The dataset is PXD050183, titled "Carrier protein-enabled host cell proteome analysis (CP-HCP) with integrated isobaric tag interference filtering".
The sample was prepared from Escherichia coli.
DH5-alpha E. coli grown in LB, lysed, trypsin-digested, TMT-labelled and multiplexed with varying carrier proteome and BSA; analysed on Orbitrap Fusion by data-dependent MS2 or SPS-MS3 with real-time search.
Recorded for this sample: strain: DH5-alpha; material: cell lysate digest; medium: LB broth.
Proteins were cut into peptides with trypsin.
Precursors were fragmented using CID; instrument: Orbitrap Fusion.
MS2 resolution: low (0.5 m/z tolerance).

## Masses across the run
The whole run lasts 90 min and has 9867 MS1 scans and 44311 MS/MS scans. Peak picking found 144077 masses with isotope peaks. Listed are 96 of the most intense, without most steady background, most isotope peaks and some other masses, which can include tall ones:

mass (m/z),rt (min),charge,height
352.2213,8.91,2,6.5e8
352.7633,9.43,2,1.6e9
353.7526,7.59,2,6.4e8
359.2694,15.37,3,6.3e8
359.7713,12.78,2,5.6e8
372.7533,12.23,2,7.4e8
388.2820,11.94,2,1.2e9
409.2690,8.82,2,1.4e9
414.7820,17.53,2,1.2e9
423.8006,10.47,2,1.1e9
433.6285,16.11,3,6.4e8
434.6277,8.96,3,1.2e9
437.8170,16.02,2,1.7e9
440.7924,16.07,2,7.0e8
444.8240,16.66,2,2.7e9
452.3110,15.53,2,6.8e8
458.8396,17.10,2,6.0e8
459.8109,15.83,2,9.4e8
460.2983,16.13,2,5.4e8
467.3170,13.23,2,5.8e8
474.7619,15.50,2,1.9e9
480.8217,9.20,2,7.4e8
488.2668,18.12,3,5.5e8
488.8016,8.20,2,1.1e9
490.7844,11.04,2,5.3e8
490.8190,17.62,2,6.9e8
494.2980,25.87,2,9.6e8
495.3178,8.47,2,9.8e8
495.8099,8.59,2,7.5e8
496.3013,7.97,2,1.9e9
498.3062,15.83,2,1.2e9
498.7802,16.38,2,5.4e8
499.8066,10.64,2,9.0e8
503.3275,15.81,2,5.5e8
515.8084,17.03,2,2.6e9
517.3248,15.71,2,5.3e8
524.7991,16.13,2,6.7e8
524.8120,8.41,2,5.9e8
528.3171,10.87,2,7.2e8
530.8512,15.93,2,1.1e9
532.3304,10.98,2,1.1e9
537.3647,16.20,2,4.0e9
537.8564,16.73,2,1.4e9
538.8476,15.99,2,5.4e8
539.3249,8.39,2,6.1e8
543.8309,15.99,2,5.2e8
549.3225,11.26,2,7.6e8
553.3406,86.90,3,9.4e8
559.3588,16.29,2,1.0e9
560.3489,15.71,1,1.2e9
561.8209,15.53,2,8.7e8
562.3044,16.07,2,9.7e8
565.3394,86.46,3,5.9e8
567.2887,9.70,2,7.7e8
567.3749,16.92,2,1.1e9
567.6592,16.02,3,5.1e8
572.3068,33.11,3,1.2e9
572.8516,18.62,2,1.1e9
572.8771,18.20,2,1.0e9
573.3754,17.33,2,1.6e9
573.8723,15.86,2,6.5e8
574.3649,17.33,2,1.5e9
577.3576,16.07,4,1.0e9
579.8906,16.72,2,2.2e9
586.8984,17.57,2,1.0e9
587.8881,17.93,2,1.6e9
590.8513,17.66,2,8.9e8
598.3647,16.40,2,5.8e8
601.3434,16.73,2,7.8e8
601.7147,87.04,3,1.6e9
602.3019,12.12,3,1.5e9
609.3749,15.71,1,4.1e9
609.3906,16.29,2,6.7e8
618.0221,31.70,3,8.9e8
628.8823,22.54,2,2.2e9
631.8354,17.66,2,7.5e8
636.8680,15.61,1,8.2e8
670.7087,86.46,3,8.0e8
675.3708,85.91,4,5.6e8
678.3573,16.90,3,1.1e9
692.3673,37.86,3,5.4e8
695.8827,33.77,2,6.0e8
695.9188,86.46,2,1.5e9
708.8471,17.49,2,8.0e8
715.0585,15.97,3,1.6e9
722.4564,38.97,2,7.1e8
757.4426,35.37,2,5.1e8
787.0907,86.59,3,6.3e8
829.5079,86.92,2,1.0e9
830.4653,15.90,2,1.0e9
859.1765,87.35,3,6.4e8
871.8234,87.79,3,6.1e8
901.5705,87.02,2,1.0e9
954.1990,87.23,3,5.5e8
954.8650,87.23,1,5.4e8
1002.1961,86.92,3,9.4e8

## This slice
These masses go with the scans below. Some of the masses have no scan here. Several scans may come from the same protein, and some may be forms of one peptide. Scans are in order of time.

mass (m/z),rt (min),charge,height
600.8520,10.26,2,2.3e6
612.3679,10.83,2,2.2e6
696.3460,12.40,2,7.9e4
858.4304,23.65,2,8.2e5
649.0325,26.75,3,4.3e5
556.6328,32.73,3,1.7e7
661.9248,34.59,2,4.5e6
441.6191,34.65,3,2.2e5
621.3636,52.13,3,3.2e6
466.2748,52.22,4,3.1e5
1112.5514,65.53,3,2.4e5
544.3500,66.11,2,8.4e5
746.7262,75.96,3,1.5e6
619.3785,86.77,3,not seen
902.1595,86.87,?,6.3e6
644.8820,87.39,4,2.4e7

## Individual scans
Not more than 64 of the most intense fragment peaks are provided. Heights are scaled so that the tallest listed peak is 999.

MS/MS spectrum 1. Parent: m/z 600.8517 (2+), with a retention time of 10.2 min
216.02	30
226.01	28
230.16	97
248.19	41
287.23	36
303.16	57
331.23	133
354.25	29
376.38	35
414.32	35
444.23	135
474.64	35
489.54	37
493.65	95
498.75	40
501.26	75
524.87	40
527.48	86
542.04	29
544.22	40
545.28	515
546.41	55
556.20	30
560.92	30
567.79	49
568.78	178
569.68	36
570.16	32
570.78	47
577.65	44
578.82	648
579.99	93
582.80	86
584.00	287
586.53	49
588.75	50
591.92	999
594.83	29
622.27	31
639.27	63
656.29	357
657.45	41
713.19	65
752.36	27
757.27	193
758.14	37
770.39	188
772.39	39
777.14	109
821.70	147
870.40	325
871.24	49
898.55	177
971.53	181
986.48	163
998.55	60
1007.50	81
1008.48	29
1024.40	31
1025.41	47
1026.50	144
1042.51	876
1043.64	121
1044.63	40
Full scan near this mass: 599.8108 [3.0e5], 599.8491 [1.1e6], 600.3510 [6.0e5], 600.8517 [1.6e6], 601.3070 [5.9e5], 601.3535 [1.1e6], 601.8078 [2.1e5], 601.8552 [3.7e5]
What each peak is: 331.23 -> b1, 444.23 -> b2, 545.28 -> b3, 546.41 -> b3 13C, 591.92 -> precursor-H2O²⁺, 639.27 -> y5-NH3, 656.29 -> y5, 657.45 -> y5 13C, 752.36 -> b5-H2O, 757.27 -> y6, 758.14 -> y6 13C, 770.39 -> b5, 870.40 -> y7, 871.24 -> y7 13C, 898.55 -> b6, 998.55 -> a7, 1026.50 -> b7
Sequence: [TMT6plex]-TLTPQQQR - 0.99
From: Phosphate starvation-inducible protein PsiF (psiF, P0AFM4)

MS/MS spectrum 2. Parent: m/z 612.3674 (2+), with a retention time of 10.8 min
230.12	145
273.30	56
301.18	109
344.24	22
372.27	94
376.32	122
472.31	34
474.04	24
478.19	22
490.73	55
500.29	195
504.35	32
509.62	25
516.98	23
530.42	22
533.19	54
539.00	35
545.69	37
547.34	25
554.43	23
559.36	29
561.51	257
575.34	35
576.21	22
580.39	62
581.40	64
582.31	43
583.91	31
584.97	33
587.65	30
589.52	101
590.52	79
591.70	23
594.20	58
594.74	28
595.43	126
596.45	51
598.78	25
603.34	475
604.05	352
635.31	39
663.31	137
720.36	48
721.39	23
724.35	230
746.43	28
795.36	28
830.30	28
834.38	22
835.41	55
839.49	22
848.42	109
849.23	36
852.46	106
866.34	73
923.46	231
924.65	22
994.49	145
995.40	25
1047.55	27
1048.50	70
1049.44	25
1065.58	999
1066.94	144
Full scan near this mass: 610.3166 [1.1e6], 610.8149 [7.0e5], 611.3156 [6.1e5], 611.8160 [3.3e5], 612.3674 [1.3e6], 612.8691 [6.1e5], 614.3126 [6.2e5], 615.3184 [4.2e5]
What each peak is: 301.18 -> b1, 344.24 -> a2, 372.27 -> b2, 376.32 -> y1, 472.31 -> a3, 500.29 -> b3, 504.35 -> y2, 561.51 -> y3, 603.34 -> precursor-H2O²⁺, 635.31 -> a4, 663.31 -> b4, 720.36 -> b5, 721.39 -> b5 13C, 724.35 -> y4, 835.41 -> y5-NH3, 848.42 -> b6, 849.23 -> b6 13C, 852.46 -> y5, 923.46 -> y6, 924.65 -> y6 13C
Sequence: [TMT6plex]-AAQYGQK[TMT6plex] - 0.99
From: Glutathione S-transferase GstB (gstB, P0ACA7)

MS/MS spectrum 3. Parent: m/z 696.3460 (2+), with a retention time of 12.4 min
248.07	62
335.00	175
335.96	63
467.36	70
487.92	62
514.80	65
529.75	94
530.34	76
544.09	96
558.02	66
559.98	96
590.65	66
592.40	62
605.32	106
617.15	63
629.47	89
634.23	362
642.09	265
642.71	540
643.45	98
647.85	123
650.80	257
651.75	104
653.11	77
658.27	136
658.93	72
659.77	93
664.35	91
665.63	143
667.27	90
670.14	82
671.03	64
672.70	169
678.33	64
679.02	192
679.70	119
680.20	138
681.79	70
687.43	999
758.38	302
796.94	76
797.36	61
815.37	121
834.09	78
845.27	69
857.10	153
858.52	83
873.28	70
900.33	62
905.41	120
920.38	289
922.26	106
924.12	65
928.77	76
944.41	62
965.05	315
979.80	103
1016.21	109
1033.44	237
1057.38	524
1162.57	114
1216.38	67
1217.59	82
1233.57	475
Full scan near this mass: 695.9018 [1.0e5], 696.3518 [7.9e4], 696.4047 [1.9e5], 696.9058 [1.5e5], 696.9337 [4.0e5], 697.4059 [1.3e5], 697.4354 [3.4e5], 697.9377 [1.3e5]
What each peak is: 335.00 -> y2, 530.34 -> a3, 617.15 -> y5-NH3, 634.23 -> y5, 687.43 -> precursor-H2O²⁺, 758.38 -> b5, 797.36 -> b6-H2O, 815.37 -> b6, 905.41 -> y8, 1033.44 -> y9, 1057.38 -> b8, 1217.59 -> b9
Sequence: [TMT6plex]-EQAAEGLEC[Carbamidomethyl]R - 0.99
From: Alanine racemase, catabolic (dadX, Q8X4I9)

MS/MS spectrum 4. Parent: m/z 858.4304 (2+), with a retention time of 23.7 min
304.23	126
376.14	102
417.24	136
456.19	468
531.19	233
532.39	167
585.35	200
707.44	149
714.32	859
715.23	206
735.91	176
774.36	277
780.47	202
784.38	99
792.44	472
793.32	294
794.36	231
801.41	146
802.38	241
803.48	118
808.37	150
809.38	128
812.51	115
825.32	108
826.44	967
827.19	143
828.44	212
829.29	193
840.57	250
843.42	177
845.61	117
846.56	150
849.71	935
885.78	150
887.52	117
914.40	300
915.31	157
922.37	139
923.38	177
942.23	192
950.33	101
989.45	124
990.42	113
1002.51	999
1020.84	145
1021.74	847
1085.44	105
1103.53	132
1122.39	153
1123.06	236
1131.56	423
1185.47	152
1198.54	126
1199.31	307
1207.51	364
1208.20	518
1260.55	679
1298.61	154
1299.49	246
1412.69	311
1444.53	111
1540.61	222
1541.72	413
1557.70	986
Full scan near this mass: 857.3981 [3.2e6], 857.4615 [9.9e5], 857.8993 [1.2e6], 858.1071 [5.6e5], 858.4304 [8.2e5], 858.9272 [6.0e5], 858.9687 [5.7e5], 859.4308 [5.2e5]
What each peak is: 456.19 -> y4, 531.19 -> b3, 585.35 -> y5, 714.32 -> y6, 715.23 -> y6 13C, 774.36 -> b5, 829.29 -> y7, 849.71 -> precursor-H2O²⁺, 887.52 -> b6, 1002.51 -> b7, 1103.53 -> a8, 1131.56 -> b8, 1185.47 -> y10, 1260.55 -> b9, 1298.61 -> y11, 1444.53 -> b11, 1541.72 -> b12
Sequence: [TMT6plex]-GMLNELDEEPSPR - 0.99
From: Poly(A) polymerase I (pcnB, P0ABF3)

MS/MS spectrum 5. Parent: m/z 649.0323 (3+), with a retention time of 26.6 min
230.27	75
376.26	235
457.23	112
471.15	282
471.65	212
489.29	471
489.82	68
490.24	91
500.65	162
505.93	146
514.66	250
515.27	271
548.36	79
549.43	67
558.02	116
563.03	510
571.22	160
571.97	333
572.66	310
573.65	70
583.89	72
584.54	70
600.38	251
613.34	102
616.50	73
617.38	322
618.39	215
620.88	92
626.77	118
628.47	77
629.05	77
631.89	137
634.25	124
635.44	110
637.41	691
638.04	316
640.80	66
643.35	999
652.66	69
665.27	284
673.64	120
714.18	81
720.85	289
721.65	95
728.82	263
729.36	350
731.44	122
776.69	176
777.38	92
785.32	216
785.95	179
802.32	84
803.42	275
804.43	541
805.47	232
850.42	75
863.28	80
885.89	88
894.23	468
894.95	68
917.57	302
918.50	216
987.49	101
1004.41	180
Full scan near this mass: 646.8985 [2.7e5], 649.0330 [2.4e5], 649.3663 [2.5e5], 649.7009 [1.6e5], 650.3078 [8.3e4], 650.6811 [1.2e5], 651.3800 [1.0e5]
What each peak is: 376.26 -> y1, 471.15 -> b6²⁺, 489.29 -> y2, 505.93 -> b7-H2O²⁺, 515.27 -> b7²⁺, 571.22 -> y7²⁺, 571.97 -> b8²⁺, 600.38 -> y3-NH3, 617.38 -> y3, 620.88 -> y8²⁺, 643.35 -> precursor-H2O³⁺, 665.27 -> b9²⁺, 729.36 -> b10²⁺, 785.32 -> b11²⁺, 803.42 -> y4, 804.43 -> b5, 805.47 -> b5 13C, 917.57 -> y5, 918.50 -> y5 13C, 987.49 -> y6-NH3, 1004.41 -> y6
Sequence: [TMT6plex]-LTTC[Carbamidomethyl]VHSNWQLK[TMT6plex] - 0.99
From: Alanine racemase, catabolic (dadX, Q8X4I9)

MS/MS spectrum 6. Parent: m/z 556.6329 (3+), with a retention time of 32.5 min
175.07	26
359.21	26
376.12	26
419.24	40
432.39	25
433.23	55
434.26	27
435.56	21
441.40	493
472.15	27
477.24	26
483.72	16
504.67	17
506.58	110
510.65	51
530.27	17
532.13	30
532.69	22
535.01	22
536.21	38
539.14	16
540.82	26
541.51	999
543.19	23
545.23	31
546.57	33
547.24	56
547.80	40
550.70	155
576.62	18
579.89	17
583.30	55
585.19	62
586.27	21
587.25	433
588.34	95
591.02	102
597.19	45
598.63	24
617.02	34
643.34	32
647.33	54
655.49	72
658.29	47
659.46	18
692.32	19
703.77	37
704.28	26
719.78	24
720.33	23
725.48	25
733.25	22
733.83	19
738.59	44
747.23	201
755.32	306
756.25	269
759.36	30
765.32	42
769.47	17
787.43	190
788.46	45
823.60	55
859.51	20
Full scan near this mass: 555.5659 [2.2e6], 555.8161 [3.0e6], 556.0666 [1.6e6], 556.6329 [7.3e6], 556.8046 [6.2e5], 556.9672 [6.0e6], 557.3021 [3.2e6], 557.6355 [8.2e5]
What each peak is: -
Sequence: unidentified

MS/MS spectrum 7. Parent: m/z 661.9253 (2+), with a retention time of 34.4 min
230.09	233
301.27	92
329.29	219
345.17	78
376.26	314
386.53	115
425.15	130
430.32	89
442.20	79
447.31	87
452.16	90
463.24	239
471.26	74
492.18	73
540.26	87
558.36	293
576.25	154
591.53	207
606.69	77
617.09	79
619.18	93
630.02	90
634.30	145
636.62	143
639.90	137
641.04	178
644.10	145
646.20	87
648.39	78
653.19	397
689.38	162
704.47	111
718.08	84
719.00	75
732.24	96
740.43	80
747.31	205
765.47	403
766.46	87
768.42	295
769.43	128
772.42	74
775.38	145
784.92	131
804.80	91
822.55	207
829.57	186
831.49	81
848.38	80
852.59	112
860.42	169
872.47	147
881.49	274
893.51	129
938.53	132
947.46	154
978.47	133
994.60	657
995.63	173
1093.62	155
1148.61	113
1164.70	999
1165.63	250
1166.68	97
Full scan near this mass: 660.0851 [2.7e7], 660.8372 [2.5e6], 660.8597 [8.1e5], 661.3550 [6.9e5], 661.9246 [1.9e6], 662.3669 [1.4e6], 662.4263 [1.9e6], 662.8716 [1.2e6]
What each peak is: 301.27 -> a1, 329.29 -> b1, 430.32 -> b2, 442.20 -> y4, 447.31 -> y8²⁺, 540.26 -> b3-H2O, 558.36 -> b3, 653.19 -> precursor-H2O²⁺, 740.43 -> a5, 765.47 -> y7, 766.46 -> y7 13C, 768.42 -> b5, 769.43 -> b5 13C, 881.49 -> b6, 893.51 -> y8, 938.53 -> b7, 994.60 -> y9, 995.63 -> y9 13C, 1148.61 -> b9
Sequence: [TMT6plex]-VTQPIIGPLR - 0.99
From: Uncharacterized protein YggT (yggT, P64566)

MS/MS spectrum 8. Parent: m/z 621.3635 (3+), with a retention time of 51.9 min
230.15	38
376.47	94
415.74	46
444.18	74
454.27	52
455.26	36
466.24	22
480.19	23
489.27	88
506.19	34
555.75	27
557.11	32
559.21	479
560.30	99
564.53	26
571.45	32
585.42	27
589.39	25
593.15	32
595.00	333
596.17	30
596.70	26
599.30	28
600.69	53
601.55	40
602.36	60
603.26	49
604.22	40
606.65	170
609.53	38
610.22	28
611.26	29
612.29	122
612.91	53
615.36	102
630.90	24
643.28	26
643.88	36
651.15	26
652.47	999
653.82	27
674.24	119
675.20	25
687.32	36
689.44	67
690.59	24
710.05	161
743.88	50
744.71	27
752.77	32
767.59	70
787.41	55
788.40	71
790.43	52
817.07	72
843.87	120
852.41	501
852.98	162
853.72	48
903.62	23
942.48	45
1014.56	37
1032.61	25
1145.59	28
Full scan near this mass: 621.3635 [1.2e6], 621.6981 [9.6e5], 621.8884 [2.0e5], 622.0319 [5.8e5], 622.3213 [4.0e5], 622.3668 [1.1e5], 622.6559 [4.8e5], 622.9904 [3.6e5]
What each peak is: 444.18 -> b2, 480.19 -> b6²⁺, 489.27 -> y2, 559.21 -> b3, 560.30 -> b3 13C, 595.00 -> y8²⁺, 602.36 -> y3, 615.36 -> precursor-H2O³⁺, 630.90 -> b9²⁺, 652.47 -> y9²⁺, 674.24 -> b4, 675.20 -> b4 13C, 687.32 -> b10²⁺, 689.44 -> y4, 690.59 -> y4 13C, 710.05 -> y10²⁺, 743.88 -> b11²⁺, 790.43 -> y5, 903.62 -> y6, 1014.56 -> y7-H2O, 1032.61 -> y7
Sequence: [TMT6plex]-VDDDRELTSLLK[TMT6plex] - 0.99
From: Transcriptional regulatory protein CpxR (cpxR, P0AE89)

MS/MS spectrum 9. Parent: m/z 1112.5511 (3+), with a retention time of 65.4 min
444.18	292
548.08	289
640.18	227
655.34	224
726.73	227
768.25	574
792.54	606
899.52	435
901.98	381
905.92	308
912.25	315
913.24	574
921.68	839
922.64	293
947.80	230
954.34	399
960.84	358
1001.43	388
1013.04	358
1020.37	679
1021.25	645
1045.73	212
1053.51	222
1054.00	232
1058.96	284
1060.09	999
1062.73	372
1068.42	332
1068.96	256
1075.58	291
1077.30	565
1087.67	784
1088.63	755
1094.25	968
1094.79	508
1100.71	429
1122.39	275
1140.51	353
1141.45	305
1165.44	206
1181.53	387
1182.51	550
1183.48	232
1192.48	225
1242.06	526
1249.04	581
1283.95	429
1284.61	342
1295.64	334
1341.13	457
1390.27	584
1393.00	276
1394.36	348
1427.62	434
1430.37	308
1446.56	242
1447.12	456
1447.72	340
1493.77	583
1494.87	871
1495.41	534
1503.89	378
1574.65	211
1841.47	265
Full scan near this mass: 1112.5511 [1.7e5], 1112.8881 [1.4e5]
What each peak is: 640.18 -> b3, 655.34 -> y6, 768.25 -> y7, 792.54 -> b11²⁺, 921.68 -> b14²⁺, 954.34 -> y9, 1053.51 -> y10, 1068.96 -> b17-NH3²⁺ or b17-H2O²⁺, 1077.30 -> b17²⁺, 1165.44 -> y11-NH3, 1182.51 -> y11, 1183.48 -> y11 13C, 1249.04 -> b20²⁺, 1284.61 -> b21²⁺, 1295.64 -> y12, 1341.13 -> b22²⁺, 1447.12 -> b24²⁺, 1493.77 -> y14
Sequence: [TMT6plex]-SHWSEQQQNNDN[Deamidated]GSPTLEVDALVLNPGR - 0.40; else [TMT6plex]-SHWSEQQQNNDNGSPTLEVDALVLNPGR selected as M+1 - 0.20; else [TMT6plex]-SHWSEQQQN[Deamidated]NDNGSPTLEVDALVLNPGR - 0.05
From: Transcriptional regulatory protein CpxR (cpxR, P0AE89), if the peptide is right

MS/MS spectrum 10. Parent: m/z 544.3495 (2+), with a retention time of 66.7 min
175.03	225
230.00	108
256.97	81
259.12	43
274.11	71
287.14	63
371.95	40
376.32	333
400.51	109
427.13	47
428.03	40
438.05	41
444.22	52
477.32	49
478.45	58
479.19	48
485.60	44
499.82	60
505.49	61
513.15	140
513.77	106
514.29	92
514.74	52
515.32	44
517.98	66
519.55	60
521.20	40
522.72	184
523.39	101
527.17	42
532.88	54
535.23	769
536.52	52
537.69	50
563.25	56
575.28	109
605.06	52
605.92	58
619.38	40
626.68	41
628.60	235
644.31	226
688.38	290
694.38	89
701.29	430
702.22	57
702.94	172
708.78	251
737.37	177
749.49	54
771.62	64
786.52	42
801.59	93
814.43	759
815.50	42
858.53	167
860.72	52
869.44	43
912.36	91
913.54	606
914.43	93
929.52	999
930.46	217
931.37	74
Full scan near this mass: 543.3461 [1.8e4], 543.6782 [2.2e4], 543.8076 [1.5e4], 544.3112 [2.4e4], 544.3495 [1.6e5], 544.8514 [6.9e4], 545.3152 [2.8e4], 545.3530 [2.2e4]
What each peak is: 175.03 -> y1, 259.12 -> a1, 274.11 -> y2, 287.14 -> b1, 427.13 -> y4-NH3, 444.22 -> y4, 535.23 -> precursor-H2O²⁺, 575.28 -> y5, 644.31 -> b4, 688.38 -> y6, 701.29 -> b5, 702.22 -> b5 13C, 801.59 -> y7, 814.43 -> b6, 815.50 -> b6 13C, 913.54 -> b7, 914.43 -> b7 13C
Sequence: [TMT6plex]-GILMGLVR - 0.99
From: Glutathione S-transferase GstB (gstB, P0ACA7)

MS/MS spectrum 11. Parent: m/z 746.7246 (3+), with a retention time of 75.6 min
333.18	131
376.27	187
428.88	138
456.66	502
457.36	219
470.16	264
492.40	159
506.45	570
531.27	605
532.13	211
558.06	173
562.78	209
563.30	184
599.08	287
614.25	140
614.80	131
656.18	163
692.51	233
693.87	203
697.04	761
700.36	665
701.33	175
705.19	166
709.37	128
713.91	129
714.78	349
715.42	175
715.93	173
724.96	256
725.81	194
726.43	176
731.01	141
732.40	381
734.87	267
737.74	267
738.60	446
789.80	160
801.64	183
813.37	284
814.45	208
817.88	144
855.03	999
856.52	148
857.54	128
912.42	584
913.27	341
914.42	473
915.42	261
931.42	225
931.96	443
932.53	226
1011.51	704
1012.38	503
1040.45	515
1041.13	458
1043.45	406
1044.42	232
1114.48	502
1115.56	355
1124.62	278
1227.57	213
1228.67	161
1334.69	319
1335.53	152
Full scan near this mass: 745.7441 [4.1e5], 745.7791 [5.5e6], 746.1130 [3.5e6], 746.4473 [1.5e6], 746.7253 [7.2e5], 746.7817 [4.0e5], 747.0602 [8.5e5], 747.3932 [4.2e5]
What each peak is: 333.18 -> y3, 470.16 -> y4, 531.27 -> b3, 532.13 -> b3 13C, 558.06 -> y10²⁺, 562.78 -> b9²⁺, 614.25 -> y11²⁺, 692.51 -> y13²⁺, 700.36 -> y6, 701.33 -> y6 13C, 813.37 -> y7, 912.42 -> b7, 913.27 -> b7 13C, 914.42 -> y8, 915.42 -> y8 13C, 931.42 -> y18-H2O²⁺, 1011.51 -> b8, 1012.38 -> b8 13C, 1043.45 -> y9, 1044.42 -> y9 13C, 1114.48 -> y10, 1115.56 -> y10 13C, 1124.62 -> b9, 1227.57 -> y11, 1228.67 -> y11 13C
Sequence: [TMT6plex]-EGDPNLGVIAETLTEHGTR - 0.99
From: Glutathione synthetase (gshB, P58578)

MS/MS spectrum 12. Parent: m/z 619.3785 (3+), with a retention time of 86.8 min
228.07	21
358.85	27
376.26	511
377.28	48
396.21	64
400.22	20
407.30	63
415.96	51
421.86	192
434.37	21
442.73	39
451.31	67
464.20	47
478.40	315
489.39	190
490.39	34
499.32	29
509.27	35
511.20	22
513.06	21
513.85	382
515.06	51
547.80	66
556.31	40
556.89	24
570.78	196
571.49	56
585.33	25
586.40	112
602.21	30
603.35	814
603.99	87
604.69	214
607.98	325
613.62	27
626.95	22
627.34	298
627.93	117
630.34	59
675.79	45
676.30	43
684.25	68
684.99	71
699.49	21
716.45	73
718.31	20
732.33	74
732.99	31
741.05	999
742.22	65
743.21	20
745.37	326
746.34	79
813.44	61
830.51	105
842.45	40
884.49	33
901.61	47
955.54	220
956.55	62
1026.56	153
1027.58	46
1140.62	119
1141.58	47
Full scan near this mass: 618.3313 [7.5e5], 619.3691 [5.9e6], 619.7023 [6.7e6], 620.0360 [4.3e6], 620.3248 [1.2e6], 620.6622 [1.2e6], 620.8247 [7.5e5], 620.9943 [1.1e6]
What each peak is: 376.26 -> y1, 377.28 -> y1 13C, 400.22 -> b2, 421.86 -> b6²⁺, 451.31 -> y6²⁺, 478.40 -> b7²⁺, 489.39 -> y2, 490.39 -> y2 13C, 499.32 -> b3, 513.85 -> b8²⁺, 556.31 -> y8²⁺, 570.78 -> b9²⁺, 585.33 -> y3-H2O, 586.40 -> y3-NH3, 603.35 -> y3, 627.34 -> b10²⁺, 630.34 -> b4, 699.49 -> y4-NH3, 716.45 -> y4, 741.05 -> b12²⁺, 745.37 -> b5, 746.34 -> b5 13C, 813.44 -> y5-NH3, 830.51 -> y5, 842.45 -> b6, 884.49 -> y6-NH3, 901.61 -> y6, 955.54 -> b7, 956.55 -> b7 13C, 1026.56 -> b8, 1027.58 -> b8 13C, 1140.62 -> b9, 1141.58 -> b9 13C
Sequence: [TMT6plex]-GIVMDPIANINIK[TMT6plex] - 0.99
From: Glutathione synthetase (gshB, P58578)

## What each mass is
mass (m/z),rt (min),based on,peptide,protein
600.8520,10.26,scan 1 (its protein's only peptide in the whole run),[TMT6plex]-TLTPQQQR,psiF (rests on one peptide)
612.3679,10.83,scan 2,[TMT6plex]-AAQYGQK[TMT6plex],gstB
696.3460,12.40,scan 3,[TMT6plex]-EQAAEGLEC[Carbamidomethyl]R,dadX
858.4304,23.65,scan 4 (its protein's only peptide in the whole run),[TMT6plex]-GMLNELDEEPSPR,pcnB (rests on one peptide)
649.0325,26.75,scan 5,[TMT6plex]-LTTC[Carbamidomethyl]VHSNWQLK[TMT6plex],dadX
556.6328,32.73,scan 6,unknown,-
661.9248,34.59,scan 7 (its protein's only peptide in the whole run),[TMT6plex]-VTQPIIGPLR,yggT (rests on one peptide)
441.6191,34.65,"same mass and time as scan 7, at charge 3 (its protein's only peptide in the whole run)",[TMT6plex]-VTQPIIGPLR,yggT (rests on one peptide)
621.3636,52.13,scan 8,[TMT6plex]-VDDDRELTSLLK[TMT6plex],cpxR
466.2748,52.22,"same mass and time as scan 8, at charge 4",[TMT6plex]-VDDDRELTSLLK[TMT6plex],cpxR
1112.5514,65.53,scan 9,[TMT6plex]-SHWSEQQQNNDN[Deamidated]GSPTLEVDALVLNPGR (only a guess),"cpxR, if the peptide is right"
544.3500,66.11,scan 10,[TMT6plex]-GILMGLVR,gstB
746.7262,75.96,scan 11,[TMT6plex]-EGDPNLGVIAETLTEHGTR,gshB
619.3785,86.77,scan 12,[TMT6plex]-GIVMDPIANINIK[TMT6plex],gshB
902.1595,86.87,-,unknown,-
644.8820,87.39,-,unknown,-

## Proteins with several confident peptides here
- Scans 2 and 10: 2 peptides of Glutathione S-transferase GstB (gstB, P0ACA7). These scans cover residues 76-82 and 112-119 of its 208 residues.
- Scans 3 and 5: 2 peptides of Alanine racemase, catabolic (dadX, Q8X4I9). These scans cover residues 96-107 and 177-186 of its 356 residues.
- Scans 11 and 12: 2 peptides of Glutathione synthetase (gshB, P58578). These scans cover residues 5-17 and 175-193 of its 315 residues.